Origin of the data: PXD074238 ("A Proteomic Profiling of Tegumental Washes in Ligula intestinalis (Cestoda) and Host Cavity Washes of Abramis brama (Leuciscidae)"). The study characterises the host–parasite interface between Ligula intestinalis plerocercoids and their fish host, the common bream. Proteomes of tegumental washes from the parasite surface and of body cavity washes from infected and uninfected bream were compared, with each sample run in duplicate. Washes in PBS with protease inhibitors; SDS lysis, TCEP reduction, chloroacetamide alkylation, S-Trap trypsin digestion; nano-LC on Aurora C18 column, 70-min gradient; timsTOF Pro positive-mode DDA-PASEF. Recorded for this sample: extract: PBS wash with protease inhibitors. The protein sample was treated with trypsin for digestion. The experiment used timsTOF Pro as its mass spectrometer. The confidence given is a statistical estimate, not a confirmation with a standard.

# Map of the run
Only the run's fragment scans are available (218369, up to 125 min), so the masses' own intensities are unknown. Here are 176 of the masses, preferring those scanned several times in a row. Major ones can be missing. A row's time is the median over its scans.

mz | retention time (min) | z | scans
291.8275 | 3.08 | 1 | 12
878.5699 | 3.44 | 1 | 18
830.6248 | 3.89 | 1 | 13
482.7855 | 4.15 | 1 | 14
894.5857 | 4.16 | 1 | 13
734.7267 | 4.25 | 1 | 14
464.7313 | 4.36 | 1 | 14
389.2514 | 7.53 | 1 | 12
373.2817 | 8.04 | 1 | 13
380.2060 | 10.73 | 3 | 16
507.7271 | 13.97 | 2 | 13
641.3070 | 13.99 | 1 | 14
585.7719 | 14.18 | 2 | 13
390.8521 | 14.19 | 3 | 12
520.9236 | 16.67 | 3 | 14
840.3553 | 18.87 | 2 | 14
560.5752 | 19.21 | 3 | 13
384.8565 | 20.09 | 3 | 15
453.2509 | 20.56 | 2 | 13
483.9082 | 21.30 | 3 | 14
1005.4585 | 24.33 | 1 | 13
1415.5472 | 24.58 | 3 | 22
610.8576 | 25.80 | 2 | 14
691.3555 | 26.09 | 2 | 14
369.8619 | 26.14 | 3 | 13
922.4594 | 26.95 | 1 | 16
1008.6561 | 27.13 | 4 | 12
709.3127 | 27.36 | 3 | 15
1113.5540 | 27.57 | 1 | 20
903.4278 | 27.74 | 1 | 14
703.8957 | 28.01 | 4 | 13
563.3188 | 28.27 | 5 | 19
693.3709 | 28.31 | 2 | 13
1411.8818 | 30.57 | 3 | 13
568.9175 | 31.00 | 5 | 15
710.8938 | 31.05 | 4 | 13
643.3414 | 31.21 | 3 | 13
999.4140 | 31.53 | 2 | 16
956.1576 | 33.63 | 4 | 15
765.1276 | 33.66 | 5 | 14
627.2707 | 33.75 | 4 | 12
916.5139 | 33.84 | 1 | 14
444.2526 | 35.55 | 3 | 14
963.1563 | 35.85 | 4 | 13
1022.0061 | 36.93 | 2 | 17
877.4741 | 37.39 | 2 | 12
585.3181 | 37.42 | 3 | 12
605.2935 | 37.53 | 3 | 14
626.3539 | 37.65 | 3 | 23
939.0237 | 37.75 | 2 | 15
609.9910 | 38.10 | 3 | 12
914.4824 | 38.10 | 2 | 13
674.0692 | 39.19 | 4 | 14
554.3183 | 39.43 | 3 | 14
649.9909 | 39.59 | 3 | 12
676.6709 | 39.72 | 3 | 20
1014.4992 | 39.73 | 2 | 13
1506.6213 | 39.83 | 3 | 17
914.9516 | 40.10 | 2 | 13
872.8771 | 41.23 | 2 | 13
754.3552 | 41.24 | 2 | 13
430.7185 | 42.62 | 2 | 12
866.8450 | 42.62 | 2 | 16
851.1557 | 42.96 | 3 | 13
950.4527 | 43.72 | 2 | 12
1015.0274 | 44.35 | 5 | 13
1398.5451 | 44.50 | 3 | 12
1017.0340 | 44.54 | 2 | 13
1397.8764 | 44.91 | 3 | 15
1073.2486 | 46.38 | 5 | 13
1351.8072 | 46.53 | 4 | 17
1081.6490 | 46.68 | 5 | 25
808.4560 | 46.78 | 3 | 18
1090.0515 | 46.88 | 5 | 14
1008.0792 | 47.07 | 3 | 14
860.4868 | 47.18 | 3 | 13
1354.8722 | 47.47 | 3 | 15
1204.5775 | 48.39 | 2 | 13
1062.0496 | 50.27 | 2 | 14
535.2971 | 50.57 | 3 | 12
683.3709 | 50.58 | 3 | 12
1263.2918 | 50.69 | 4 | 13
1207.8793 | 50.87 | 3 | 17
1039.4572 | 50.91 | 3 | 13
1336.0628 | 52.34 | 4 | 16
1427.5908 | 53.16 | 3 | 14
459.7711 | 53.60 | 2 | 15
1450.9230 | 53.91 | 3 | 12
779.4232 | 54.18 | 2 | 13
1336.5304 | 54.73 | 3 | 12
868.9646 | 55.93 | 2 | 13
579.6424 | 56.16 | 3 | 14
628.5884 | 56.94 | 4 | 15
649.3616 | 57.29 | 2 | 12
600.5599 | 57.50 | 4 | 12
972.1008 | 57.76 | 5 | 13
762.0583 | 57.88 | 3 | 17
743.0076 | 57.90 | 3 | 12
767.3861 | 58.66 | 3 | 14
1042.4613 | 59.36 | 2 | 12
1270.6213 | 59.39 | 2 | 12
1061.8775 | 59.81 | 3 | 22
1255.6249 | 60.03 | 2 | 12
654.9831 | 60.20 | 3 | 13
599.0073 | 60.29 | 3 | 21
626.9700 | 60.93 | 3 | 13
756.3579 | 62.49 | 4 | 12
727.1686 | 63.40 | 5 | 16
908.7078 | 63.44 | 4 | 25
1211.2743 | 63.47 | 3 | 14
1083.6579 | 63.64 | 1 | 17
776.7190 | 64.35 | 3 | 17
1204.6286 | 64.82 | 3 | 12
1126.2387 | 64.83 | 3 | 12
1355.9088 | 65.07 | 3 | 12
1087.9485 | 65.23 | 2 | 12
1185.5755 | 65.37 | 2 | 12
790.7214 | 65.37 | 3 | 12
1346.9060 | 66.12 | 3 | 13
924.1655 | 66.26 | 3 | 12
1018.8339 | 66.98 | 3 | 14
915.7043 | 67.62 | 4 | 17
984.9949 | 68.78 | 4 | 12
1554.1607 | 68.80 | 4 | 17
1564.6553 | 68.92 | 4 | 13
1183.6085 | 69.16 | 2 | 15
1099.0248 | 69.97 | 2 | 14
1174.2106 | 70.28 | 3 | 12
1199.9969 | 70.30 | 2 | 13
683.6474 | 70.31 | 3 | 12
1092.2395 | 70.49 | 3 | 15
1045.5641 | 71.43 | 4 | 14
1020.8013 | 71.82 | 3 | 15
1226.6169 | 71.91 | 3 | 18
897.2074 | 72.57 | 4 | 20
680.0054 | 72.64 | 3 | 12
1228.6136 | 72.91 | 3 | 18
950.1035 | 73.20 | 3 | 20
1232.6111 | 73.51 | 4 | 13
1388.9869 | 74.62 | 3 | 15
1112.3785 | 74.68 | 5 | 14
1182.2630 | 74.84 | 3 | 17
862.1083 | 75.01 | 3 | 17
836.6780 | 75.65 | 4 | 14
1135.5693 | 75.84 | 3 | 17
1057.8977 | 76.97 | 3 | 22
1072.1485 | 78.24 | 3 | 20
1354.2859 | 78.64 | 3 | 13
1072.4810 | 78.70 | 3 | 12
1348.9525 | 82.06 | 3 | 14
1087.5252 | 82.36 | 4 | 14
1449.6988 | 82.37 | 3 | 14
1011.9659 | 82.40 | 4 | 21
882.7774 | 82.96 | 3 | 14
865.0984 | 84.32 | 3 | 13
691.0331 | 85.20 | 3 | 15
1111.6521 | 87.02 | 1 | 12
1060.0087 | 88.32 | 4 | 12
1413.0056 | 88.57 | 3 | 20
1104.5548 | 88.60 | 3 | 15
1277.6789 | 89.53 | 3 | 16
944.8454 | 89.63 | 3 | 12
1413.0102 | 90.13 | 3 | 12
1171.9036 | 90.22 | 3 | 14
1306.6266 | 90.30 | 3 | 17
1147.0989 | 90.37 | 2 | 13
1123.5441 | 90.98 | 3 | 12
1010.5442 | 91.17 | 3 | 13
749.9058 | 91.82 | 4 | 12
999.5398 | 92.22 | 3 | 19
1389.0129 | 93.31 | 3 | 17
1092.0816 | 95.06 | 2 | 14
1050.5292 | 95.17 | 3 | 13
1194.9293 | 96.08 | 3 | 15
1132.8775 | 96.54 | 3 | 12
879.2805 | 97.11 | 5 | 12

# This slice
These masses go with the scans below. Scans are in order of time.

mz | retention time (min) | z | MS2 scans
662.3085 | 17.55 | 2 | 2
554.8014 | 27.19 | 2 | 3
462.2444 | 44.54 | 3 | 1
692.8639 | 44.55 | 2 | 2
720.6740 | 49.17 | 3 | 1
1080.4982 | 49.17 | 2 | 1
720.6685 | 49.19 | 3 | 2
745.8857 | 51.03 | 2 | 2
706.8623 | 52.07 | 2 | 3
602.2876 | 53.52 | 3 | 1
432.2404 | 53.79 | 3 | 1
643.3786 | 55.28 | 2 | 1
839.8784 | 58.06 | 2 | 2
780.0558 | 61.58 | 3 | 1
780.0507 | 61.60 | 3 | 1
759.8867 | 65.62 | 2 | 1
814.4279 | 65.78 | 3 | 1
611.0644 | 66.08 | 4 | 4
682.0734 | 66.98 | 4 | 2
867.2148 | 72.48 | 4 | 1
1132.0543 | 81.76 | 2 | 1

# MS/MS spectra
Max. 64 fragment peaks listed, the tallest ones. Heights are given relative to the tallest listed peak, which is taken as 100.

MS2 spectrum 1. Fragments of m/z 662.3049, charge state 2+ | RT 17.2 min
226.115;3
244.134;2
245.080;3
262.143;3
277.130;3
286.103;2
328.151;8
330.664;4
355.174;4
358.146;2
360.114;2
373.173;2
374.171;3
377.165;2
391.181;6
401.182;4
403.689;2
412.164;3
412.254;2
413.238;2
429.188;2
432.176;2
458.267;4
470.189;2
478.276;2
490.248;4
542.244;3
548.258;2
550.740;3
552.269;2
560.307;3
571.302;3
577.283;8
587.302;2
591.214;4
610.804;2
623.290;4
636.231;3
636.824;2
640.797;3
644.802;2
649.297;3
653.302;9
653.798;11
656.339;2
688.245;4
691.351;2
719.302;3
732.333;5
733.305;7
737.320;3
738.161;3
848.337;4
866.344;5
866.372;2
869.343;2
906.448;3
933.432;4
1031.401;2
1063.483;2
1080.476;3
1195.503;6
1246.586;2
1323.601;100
Annotated peaks: nothing assigned
What it could be: not identified

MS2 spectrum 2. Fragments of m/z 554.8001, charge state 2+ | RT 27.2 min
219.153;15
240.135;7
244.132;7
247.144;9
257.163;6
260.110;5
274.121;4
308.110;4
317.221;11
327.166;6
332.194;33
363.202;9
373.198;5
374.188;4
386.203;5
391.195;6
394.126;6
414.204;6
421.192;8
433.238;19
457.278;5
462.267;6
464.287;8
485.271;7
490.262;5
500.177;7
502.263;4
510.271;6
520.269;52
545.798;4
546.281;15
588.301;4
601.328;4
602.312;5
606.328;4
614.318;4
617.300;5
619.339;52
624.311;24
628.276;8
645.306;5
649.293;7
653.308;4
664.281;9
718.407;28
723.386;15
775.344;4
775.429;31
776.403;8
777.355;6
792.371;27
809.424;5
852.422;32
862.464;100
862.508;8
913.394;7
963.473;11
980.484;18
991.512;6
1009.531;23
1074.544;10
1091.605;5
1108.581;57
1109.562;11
Annotated peaks:
y3 +LGK: 317.221
y4 +F: 464.287
y5 +C[+57.0215]: 624.311
y7 +DI: 852.422
y8 +Q: 980.484
b2 +KQ: 257.163
b4 +DI: 485.271
b5 +C[+57.0215]: 645.306
b6 +F: 792.371
y8-NH3: 963.473
b2-NH3: 240.135
b5-NH3: 628.276
b6-NH3: 775.344
a4: 457.278
precursor-H2O^2+: 545.798
precursor-NH3^2+: 546.281
precursor: 1108.581
IC[+57.0215]F internal: 421.192
What it could be:
* KQDIC[+57.0215]FLGK - 0.90

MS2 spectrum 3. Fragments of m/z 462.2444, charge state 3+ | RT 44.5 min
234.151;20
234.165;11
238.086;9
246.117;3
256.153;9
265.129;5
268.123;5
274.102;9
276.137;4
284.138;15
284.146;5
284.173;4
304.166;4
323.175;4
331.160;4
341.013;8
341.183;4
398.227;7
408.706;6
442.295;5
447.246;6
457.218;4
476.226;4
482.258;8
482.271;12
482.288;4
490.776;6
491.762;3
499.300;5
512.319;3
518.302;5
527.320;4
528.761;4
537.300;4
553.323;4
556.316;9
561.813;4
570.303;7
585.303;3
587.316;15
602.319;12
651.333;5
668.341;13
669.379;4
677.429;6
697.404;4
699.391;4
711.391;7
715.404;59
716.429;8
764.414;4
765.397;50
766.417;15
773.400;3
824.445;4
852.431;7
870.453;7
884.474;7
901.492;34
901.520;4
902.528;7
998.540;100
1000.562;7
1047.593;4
Annotated peaks:
y5: 602.319
y6 +L: 715.404
y7 +W: 901.492
y8 +P: 998.540
y9^2+ +I: 556.316
b3 +DGT: 274.102
y3-H2O: 331.160
y5-NH3: 585.303
y6-H2O: 697.404
y7-NH3: 884.474
y8-H2O^2+: 490.776
b7-H2O: 765.397
PW internal: 284.138
LRPD internal: 482.271
PWLR internal: 553.323
What it could be:
* DGTIPWLRPDSK - 0.90

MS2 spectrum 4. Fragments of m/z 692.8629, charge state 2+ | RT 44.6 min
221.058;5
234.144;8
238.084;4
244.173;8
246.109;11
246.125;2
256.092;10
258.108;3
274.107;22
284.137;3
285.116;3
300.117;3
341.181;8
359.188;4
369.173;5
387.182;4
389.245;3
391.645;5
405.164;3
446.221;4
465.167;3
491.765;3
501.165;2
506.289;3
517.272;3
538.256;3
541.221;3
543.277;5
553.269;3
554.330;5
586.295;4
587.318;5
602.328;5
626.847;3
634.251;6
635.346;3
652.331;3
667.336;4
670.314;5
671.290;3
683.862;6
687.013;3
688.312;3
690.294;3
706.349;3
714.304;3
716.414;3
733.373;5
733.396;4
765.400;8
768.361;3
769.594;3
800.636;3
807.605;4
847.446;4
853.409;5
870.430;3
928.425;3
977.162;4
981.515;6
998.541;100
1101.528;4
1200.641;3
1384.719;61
Same neutral mass as scan 3, in a different charge state and at about the same time. Shared peaks include scan 3's b3, y5 and y8.
Annotated peaks:
y2 +SK: 234.144
y4 +PD: 446.221
y5 +R: 602.328
y8 +PWL: 998.541
y11^2+ +GTI: 635.346
b3 +DGT: 274.107
b4 +I: 387.182
b6 +PW: 670.314
y8-NH3: 981.515
y11-NH3^2+: 626.847
b3-H2O: 256.092
b4-H2O: 369.173
b7-H2O: 765.400
a3: 246.109
a4: 359.188
precursor-H2O^2+: 683.862
precursor: 1384.719
PW internal: 284.137
PDS internal: 300.117
What it could be:
* DGTIPWLRPDSK - 0.99

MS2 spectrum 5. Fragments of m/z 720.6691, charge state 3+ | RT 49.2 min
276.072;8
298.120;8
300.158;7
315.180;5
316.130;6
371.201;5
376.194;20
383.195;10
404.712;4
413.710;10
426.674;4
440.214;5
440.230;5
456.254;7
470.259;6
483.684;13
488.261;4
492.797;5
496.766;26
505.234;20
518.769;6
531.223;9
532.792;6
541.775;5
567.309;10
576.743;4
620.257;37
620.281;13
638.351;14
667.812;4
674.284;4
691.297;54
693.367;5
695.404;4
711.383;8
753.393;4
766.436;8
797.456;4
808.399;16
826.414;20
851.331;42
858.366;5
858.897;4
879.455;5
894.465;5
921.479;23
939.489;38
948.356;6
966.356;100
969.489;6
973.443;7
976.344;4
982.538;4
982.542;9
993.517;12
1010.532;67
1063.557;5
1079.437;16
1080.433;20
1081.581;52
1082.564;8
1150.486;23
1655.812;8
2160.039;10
Annotated peaks:
y3 +SNR: 376.194
y4 +E: 505.234
y5 +N[+0.9840]: 620.257
y6 +A: 691.297
y7 +C[+57.0215]: 851.331
y8 +D: 966.356
y8^2+: 483.684
y9 +I: 1079.437
y10 +A: 1150.486
y12^2+ +LA: 667.812
y16^2+: 858.897
b2 +EW: 316.130
b6: 711.383
b7 +D: 826.414
b7^2+: 413.710
b8 +L: 939.489
b8^2+: 470.259
b9 +A: 1010.532
b10 +A: 1081.581
y6-NH3: 674.284
y8-H2O: 948.356
y9-H2O^2+: 531.223
b2-H2O: 298.120
b6-H2O: 693.367
b7-H2O: 808.399
b8-H2O: 921.479
b9-NH3: 993.517
b9-H2O^2+: 496.766
b10-H2O: 1063.557
a9: 982.538
DLA internal: 300.158
WK internal: 315.180
PAVD internal: 383.195
y9 isotope: 1080.433
What it could be:
* EWKPAVDLAAIDC[+57.0215]AN[+0.9840]ESNR - 0.99

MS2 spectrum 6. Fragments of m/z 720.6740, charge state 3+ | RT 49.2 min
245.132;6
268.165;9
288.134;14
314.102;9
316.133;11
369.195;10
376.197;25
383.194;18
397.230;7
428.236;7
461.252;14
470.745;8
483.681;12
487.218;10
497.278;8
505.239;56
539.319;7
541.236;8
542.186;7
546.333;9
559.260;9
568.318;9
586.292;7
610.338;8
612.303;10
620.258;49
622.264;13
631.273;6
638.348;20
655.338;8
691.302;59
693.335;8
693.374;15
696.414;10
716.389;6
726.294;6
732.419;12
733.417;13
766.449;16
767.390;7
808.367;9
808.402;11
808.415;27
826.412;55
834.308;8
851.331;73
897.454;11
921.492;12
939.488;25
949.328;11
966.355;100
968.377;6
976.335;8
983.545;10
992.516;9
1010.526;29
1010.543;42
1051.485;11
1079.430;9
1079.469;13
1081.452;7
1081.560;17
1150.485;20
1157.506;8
The same precursor as scan 5 and at about the same time. Shared peaks include scan 5's y4, y5, y6, y7, y8, y8^2+, y9 and y10.
Annotated peaks:
y3 +SNR: 376.197
y4 +E: 505.239
y5 +N[+0.9840]: 620.258
y6 +A: 691.302
y7 +C[+57.0215]: 851.331
y8 +D: 966.355
y8^2+: 483.681
y9 +I: 1079.430
y10 +A: 1150.485
b2 +EW: 316.133
b5 +KPA: 612.303
b7 +VD: 826.412
b8 +L: 939.488
b9 +A: 1010.526
b10 +A: 1081.560
b12^2+ +ID: 655.338
y4-H2O: 487.218
y7-NH3: 834.308
y8-NH3: 949.328
b6-H2O: 693.374
b7-H2O: 808.402
b8-H2O: 921.492
b8-H2O^2+: 461.252
b9-H2O: 992.516
a2: 288.134
PAV internal: 268.165
PAVD internal: 383.194
What it could be:
* EWKPAVDLAAIDC[+57.0215]AN[+0.9840]ESNR - 0.99

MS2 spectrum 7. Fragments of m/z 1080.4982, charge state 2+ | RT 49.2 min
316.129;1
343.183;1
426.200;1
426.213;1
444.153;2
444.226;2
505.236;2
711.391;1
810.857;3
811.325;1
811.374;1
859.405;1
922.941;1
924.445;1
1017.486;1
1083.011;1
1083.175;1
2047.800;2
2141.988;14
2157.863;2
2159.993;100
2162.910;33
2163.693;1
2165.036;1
The same neutral mass as scan 5, in a different charge state and at about the same time. The peaks in common include scan 5's b2, b6 and y4.
Annotated peaks:
y4: 505.236
y17^2+: 922.941
b2 +EW: 316.129
b3 +K: 444.226
b6 +PAV: 711.391
b3-H2O: 426.213
precursor: 2159.993
What it could be:
* EWKPAVDLAAIDC[+57.0215]AN[+0.9840]ESNR - 0.50

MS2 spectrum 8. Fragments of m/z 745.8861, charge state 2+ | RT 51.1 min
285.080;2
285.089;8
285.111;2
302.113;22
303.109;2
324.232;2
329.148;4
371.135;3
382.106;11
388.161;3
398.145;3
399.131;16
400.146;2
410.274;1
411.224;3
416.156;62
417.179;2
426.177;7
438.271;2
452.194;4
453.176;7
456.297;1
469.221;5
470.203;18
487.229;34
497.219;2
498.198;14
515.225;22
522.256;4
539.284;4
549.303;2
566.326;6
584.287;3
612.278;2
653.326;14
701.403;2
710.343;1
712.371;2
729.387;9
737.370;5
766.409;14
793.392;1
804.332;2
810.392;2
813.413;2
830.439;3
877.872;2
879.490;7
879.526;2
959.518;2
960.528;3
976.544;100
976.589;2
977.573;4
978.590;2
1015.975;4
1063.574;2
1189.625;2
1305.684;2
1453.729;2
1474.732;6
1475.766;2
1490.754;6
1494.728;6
Annotated peaks:
y3 +YTK: 411.224
y4 +Q: 539.284
y5 +N: 653.326
y6 +L: 766.409
y7 +I: 879.490
y8 +P: 976.544
b2 +WD: 302.113
b3 +N: 416.156
b4 +V: 515.225
b5 +P: 612.278
y4-NH3: 522.256
y8-NH3: 959.518
b3-H2O: 398.145
b3-NH3: 399.131
b4-H2O: 497.219
b4-NH3: 498.198
a3: 388.161
a4: 487.229
precursor-NH3^2+: 737.370
precursor: 1490.754
DNV internal: 329.148
PILN internal: 438.271
PILNQ internal: 566.326
What it could be:
* WDNVPILNQYTK - 0.99

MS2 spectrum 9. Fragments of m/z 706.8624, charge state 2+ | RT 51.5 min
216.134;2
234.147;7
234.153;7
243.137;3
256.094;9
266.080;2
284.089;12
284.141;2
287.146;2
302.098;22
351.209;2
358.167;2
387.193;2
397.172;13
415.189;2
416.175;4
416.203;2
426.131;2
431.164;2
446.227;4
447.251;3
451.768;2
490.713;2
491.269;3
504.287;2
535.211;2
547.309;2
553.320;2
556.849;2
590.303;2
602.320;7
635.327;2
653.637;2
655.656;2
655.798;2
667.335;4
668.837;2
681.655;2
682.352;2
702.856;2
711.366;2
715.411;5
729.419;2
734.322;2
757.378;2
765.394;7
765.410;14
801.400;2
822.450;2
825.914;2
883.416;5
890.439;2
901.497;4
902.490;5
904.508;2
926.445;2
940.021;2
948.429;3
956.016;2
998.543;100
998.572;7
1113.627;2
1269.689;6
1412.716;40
Relative to scan 3, the neutral mass is about 28.00 Da heavier. Shared peaks include that scan's y5, y6, y7 and y8. Shifted by that mass: scan 3's b3 to 302.098.
Annotated peaks:
y2 +SK: 234.147
y4 +PD: 446.227
y5 +R: 602.320
y6 +L: 715.411
y7 +W: 901.497
y8 +P: 998.543
y11 +GTI: 1269.689
b3 +[+27.9949]-DGT: 302.098
b4 +I: 415.189
b10^2+: 590.303
y2-H2O: 216.134
y8-NH3^2+: 491.269
y9-H2O^2+: 547.309
b3-H2O: 284.089
b4-H2O: 397.172
precursor: 1412.716
PW internal: 284.141
PWLRPD internal: 765.410
What it could be:
* [+27.9949]-DGTIPWLRPDSK - 0.80

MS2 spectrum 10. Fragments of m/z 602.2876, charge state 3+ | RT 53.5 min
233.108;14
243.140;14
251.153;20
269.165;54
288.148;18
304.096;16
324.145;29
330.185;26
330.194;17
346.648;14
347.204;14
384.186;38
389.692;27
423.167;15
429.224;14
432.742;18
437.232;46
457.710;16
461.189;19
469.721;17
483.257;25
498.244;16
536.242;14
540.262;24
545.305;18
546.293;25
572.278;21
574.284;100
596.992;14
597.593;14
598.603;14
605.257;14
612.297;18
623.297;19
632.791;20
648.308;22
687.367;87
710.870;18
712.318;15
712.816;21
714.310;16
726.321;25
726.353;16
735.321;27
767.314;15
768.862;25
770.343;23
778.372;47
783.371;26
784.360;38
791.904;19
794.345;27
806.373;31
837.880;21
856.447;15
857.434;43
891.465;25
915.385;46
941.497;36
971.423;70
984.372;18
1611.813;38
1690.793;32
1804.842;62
Annotated peaks:
y2 +IH: 269.165
y3 +D: 384.186
y4 +V: 483.257
y5 +E: 612.297
y6 +N: 726.353
y7 +G: 783.371
y8^2+ +M: 457.710
y9 +G: 971.423
b2 +IH: 251.153
b3 +W: 437.232
b4 +H: 574.284
b5 +L: 687.367
b7 +FG: 891.465
b9^2+ +MG: 540.262
b13^2+: 768.862
y14-NH3^2+: 837.880
a4: 546.293
What it could be:
* IHWHLFGMGNEVDIH - 0.99

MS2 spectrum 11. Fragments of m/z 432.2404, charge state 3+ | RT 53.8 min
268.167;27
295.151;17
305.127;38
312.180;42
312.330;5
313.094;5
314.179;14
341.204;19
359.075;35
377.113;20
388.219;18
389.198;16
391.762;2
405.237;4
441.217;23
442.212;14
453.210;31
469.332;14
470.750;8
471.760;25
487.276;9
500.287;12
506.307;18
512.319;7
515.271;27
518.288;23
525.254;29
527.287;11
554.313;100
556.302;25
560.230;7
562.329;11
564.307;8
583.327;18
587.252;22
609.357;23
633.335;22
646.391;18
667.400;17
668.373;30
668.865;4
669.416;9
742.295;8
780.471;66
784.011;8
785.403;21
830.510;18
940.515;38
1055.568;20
Annotated peaks:
y2 +HR: 312.180
y3 +E: 441.217
y4 +L: 554.313
y5 +L: 667.400
y6 +L: 780.471
y7 +C[+57.0215]: 940.515
y7^2+: 470.750
y8^2+ +L: 527.287
b5: 515.271
y2-NH3: 295.151
y8-H2O^2+: 518.288
a5: 487.276
What it could be:
* LGALC[+57.0215]LLLEHR - 0.90

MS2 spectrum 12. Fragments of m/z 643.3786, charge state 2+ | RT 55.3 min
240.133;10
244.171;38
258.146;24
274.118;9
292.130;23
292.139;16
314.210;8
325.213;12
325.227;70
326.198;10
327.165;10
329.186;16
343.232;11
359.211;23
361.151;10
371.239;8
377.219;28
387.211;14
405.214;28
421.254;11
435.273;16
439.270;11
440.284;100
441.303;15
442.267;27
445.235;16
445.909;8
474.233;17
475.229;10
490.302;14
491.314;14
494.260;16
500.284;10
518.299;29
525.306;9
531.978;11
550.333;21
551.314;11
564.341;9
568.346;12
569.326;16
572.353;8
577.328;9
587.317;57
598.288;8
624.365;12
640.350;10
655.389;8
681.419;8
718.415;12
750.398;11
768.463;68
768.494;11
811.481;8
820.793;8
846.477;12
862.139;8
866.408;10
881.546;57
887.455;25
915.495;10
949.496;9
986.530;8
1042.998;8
Annotated peaks:
y3 +VKP: 343.232
y4 +P: 440.284
y5 +Q: 568.346
y7 +SI: 768.463
y8 +L: 881.546
b3 +FGS: 292.130
b4 +L: 405.214
b5 +L: 518.299
b7 +SI: 718.415
b8 +Q: 846.477
y3-H2O: 325.227
b3-H2O: 274.118
b5-H2O: 500.284
b6-H2O: 587.317
a4: 377.219
a5: 490.302
GSL-H2O internal: 240.133
GSL internal: 258.146
SLL internal: 314.210
LSIQ internal: 442.267
What it could be:
* FGSLLSIQPVKP - 0.95

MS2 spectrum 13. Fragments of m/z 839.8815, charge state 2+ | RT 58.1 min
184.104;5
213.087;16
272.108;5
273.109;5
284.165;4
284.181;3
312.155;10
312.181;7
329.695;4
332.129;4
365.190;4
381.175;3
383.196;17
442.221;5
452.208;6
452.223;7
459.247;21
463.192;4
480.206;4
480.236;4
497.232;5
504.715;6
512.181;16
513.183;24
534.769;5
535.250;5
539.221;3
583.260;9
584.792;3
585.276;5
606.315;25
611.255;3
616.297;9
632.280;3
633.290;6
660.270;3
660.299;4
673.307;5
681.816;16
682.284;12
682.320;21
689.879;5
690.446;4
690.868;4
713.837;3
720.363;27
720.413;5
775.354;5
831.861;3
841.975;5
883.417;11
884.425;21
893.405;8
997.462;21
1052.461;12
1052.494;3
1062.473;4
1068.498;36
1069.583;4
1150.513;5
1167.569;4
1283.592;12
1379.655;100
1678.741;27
Annotated peaks:
y2 +HR: 312.181
y3 +F: 459.247
y4 +F: 606.315
y5 +N: 720.363
y6 +Y: 883.417
y7 +N: 997.462
y8 +A: 1068.498
y9 +V: 1167.569
y11 +PD: 1379.655
b5: 512.181
b6 +V: 611.255
b7 +A: 682.284
y3-NH3: 442.221
y10-NH3^2+: 633.290
y11-NH3^2+: 681.816
a3: 272.108
precursor: 1678.741
PD internal: 213.087
VPD internal: 312.155
ANYN internal: 463.192
PDVANY internal: 660.299
y11-NH3^2+ isotope: 682.320
What it could be:
* C[+39.9949]GVPDVANYNFFHR - 0.70

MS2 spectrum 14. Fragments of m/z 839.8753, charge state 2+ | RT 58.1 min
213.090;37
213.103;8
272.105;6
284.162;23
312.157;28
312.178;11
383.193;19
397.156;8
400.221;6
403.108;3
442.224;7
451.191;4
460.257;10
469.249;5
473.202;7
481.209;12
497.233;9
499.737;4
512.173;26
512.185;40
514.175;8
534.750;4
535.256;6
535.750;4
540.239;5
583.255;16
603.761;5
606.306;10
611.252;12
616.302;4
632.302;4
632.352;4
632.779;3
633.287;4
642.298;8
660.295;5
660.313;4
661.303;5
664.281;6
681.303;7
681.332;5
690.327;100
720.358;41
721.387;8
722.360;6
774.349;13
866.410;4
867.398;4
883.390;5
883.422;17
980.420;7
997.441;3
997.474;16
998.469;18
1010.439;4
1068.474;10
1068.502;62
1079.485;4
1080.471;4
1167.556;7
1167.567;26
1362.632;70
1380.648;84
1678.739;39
Annotated peaks:
y2 +HR: 312.178
y4 +FF: 606.306
y5 +N: 720.358
y6 +Y: 883.422
y7 +N: 997.474
y8 +A: 1068.502
y8^2+: 534.750
y9 +V: 1167.567
y11^2+ +PD: 690.327
b4: 397.156
b5 +D: 512.185
b6 +V: 611.252
y3-NH3: 442.224
y6-NH3: 866.410
y7-NH3: 980.420
y10-NH3^2+: 633.287
y11-NH3: 1362.632
y11-H2O^2+: 681.332
b7-H2O: 664.281
a3: 272.105
a6: 583.255
precursor: 1678.739
VPD internal: 312.157
PDVA internal: 383.193
PDVAN internal: 497.233
PDVANY internal: 660.295
y7 isotope: 998.469
What it could be:
* C[+39.9949]GVPDVANYNFFHR - 0.70

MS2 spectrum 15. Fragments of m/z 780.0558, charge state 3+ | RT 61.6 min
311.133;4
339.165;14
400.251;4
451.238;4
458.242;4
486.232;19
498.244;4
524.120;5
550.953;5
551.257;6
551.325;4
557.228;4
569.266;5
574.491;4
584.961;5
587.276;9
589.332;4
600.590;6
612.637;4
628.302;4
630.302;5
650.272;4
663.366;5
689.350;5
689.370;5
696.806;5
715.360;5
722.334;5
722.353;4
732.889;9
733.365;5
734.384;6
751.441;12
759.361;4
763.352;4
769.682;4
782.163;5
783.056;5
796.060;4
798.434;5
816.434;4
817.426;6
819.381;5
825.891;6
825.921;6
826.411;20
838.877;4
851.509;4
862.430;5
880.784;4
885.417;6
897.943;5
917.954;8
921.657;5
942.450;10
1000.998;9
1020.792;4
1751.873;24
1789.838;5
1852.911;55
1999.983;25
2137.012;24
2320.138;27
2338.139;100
Annotated peaks:
y5: 663.366
y6 +A: 734.384
y11^2+: 689.370
y12^2+ +S: 732.889
y13^2+ +W: 825.921
y14 +T: 1751.873
y15 +T: 1852.911
y16 +F: 1999.983
b3 +[-17.0265]-QNL: 339.165
b4 +F: 486.232
b5 +T: 587.276
b15: 1789.838
y15-H2O^2+: 917.954
b5-H2O: 569.266
a4: 458.242
precursor: 2338.139
What it could be:
* [-17.0265]-QNLFTTWSHHLQQANVQFR - 0.99

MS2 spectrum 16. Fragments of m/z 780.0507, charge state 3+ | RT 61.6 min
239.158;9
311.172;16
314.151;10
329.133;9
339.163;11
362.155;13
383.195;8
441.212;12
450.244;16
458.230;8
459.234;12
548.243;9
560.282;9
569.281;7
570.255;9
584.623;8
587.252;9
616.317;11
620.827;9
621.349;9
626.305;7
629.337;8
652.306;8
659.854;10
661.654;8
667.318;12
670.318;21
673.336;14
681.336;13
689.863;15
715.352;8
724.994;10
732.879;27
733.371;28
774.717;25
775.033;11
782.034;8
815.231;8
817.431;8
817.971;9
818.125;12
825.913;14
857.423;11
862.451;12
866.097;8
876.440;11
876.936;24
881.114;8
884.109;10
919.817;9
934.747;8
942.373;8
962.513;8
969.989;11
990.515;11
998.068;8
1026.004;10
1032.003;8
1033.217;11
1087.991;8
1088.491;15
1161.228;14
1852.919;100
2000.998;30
The same precursor as scan 15 and at about the same time. Shared peaks include scan 15's b3, y12^2+, y13^2+ and y15.
Annotated peaks:
y3 +QFR: 450.244
y7: 862.451
y8 +Q: 990.515
y10^2+ +HL: 620.827
y12^2+ +SH: 732.879
y13^2+ +W: 825.913
y14^2+ +T: 876.440
y15 +T: 1852.919
b3 +[-17.0265]-QNL: 339.163
b5-NH3: 570.255
b6-H2O: 670.318
a3: 311.172
SHH internal: 362.155
What it could be:
* [-17.0265]-QNLFTTWSHHLQQANVQFR - 0.99

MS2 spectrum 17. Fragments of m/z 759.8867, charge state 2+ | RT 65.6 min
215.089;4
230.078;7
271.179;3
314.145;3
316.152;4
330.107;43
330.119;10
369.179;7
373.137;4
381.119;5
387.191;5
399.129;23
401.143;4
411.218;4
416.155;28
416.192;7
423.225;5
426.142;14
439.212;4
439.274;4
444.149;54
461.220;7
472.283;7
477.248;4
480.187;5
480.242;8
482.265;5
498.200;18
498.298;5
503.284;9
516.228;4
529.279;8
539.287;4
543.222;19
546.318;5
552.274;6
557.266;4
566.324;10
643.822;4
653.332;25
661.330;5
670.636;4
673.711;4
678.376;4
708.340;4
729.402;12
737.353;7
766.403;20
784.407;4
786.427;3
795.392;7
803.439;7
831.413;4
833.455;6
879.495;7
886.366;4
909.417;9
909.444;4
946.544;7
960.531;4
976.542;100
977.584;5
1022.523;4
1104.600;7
Relative to scan 8, this peptide measures about 28.00 Da heavier. Recurring here: scan 8's y3, y4, y5, y6, y7 and y8. Moved by the same mass: that scan's b2 to 330.107, b3 to 444.149, b4 to 543.222.
Annotated peaks:
y3 +YTK: 411.218
y4 +Q: 539.287
y5 +N: 653.332
y6 +L: 766.403
y7 +I: 879.495
y8 +P: 976.542
b2 +[+27.9949]-WD: 330.107
b3 +N: 444.149
b4 +V: 543.222
b3-H2O: 426.142
a3: 416.155
DN internal: 230.078
PILNQ internal: 566.324
What it could be:
* [+27.9949]-WDNVPILNQYTK - 0.90

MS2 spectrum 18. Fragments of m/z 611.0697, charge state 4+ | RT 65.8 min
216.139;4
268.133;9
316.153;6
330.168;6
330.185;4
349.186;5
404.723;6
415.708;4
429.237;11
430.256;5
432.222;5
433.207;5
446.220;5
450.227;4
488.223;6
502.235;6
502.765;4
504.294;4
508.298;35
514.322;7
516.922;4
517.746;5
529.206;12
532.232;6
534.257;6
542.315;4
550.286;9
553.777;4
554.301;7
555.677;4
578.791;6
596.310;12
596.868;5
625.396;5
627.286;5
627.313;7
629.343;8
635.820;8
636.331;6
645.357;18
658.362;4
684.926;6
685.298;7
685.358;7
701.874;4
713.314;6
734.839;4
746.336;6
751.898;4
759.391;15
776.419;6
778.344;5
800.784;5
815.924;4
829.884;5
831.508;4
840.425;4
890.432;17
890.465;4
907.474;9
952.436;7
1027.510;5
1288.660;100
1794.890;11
Annotated peaks:
y4: 508.298
y5 +H: 645.357
y6 +N: 759.391
y7 +M: 890.432
y10^2+ +STI: 596.310
y11 +P: 1288.660
y13^2+ +TL: 751.898
b3 +VTD: 316.153
b4 +I: 429.237
b5 +L: 542.315
b6 +S: 629.343
b7 +F: 776.419
y11-H2O^2+: 635.820
y11-NH3^2+: 636.331
y15-H2O: 1794.890
a5: 514.322
TDI internal: 330.168
What it could be:
* VTDILSFYTLPSTIMNHPVHR - 0.99

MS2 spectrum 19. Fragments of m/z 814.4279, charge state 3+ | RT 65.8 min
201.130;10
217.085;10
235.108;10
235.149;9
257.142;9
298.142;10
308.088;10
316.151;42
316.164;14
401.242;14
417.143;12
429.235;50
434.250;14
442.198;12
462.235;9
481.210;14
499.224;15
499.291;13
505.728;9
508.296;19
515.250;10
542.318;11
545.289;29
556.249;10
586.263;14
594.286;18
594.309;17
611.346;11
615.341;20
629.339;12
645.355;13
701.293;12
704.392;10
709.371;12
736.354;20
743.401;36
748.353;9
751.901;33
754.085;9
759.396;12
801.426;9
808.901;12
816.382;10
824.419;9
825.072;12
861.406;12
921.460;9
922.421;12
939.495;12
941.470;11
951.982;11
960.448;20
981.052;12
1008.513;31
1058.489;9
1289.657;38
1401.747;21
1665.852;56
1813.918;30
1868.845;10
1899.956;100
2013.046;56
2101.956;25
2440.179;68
The same neutral mass as scan 18, in a different charge state and at about the same time. The peaks in common include that scan's b3, b4, b5, y4, y5, y6 and y13^2+.
Annotated peaks:
y4: 508.296
y5 +H: 645.355
y6 +N: 759.396
y12: 1401.747
y13^2+ +T: 751.901
y14 +Y: 1665.852
y16 +SF: 1899.956
y17 +L: 2013.046
b3 +VTD: 316.151
b4 +I: 429.235
b5 +L: 542.318
b8 +SFY: 939.495
y14-H2O^2+: 824.419
y16-H2O^2+: 941.470
b3-H2O: 298.142
b6-H2O: 611.346
b8-H2O: 921.460
a4: 401.242
What it could be:
* VTDILSFYTLPSTIMNHPVHR - 0.99

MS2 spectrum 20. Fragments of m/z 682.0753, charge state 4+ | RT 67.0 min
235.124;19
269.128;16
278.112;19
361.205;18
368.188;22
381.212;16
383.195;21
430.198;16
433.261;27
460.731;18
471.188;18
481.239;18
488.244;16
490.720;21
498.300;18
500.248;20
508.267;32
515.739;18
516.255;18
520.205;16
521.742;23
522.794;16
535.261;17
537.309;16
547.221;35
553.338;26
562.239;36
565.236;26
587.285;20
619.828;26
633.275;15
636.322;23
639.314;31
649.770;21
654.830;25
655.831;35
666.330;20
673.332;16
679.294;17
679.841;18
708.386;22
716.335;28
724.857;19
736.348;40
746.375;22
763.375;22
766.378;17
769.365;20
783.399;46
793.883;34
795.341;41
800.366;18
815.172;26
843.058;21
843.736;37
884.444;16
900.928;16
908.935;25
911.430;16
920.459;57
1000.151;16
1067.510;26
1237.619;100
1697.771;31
Annotated peaks:
y2 +WR: 361.205
y3 +F: 508.267
y4 +Q: 636.322
y5 +F: 783.399
y6 +H: 920.459
y6^2+: 460.731
y7 +F: 1067.510
y9 +GI: 1237.619
y10^2+ +A: 654.830
y20^3+: 843.058
b4: 433.261
b7 +DQS: 763.375
y5-NH3: 766.378
y13-NH3: 1697.771
PHDQS internal: 565.236
What it could be:
* VVPHDQSFTENYAGIFHFQFWR - 0.99

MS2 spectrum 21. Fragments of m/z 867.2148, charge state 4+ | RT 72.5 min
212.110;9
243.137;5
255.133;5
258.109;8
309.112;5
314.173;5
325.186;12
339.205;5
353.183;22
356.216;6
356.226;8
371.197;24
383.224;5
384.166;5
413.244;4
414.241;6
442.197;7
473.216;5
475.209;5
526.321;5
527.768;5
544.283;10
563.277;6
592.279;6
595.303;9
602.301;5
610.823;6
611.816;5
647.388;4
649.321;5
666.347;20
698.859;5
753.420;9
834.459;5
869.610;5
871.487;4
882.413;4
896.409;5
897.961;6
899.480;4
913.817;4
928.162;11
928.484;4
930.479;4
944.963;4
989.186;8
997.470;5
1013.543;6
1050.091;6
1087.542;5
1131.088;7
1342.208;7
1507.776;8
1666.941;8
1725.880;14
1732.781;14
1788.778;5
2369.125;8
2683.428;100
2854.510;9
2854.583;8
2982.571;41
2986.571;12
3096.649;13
Annotated peaks:
y8: 930.479
y19^2+: 1087.542
y20^2+ +S: 1131.088
y24: 2683.428
y24^2+: 1342.208
y25^3+ +V: 928.162
y27 +Q[+0.9840]A: 2982.571
b2 +EQ: 258.109
b3 +L: 371.197
b16^2+: 871.487
b3-H2O: 353.183
b5-H2O: 595.303
b6-H2O: 666.347
LQ[+0.9840]A internal: 314.173
LLQ[+0.9840] internal: 356.216
HTYA internal: 473.216
PLLVSH internal: 647.388
What it could be:
* EQLLQ[+0.9840]AVPLLVSHLQAESIVQHTYAAHALER - 0.80
* EQLLQAVPLLVSHLQAESIVQHTYAAHALER via the M+1 peak - 0.05
The extra dalton could be deamidation or an isotope peak.

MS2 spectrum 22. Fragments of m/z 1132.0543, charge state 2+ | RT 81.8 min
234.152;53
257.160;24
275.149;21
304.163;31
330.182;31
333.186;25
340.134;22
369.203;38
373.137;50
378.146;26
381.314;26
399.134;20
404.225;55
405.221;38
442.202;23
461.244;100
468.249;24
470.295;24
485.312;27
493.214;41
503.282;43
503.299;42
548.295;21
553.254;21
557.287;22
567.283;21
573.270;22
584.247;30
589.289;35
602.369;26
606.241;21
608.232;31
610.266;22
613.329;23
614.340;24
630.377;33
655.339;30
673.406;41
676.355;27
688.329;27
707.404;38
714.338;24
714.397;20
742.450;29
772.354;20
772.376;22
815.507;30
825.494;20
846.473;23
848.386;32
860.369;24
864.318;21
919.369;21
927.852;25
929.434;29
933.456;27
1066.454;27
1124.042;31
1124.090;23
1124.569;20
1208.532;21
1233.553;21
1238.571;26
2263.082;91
Annotated peaks: nothing assigned
What it could be: unknown

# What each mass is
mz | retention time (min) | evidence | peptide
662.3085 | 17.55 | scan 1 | no label
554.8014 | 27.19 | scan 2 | KQDIC[+57.0215]FLGK
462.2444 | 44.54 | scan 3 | DGTIPWLRPDSK
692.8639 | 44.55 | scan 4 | DGTIPWLRPDSK
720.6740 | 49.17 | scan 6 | EWKPAVDLAAIDC[+57.0215]AN[+0.9840]ESNR
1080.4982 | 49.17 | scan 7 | EWKPAVDLAAIDC[+57.0215]AN[+0.9840]ESNR (uncertain)
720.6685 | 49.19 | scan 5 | EWKPAVDLAAIDC[+57.0215]AN[+0.9840]ESNR
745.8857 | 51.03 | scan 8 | WDNVPILNQYTK
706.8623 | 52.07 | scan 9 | [+27.9949]-DGTIPWLRPDSK (uncertain)
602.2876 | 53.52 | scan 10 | IHWHLFGMGNEVDIH
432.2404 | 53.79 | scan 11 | LGALC[+57.0215]LLLEHR
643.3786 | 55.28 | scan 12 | FGSLLSIQPVKP
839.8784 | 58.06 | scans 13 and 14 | C[+39.9949]GVPDVANYNFFHR (uncertain)
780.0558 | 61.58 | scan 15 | [-17.0265]-QNLFTTWSHHLQQANVQFR
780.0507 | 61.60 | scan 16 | [-17.0265]-QNLFTTWSHHLQQANVQFR
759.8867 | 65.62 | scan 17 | [+27.9949]-WDNVPILNQYTK
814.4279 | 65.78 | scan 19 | VTDILSFYTLPSTIMNHPVHR
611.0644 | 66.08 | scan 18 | VTDILSFYTLPSTIMNHPVHR
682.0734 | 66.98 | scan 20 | VVPHDQSFTENYAGIFHFQFWR
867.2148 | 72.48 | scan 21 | EQLLQ[+0.9840]AVPLLVSHLQAESIVQHTYAAHALER (uncertain)
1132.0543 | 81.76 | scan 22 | no label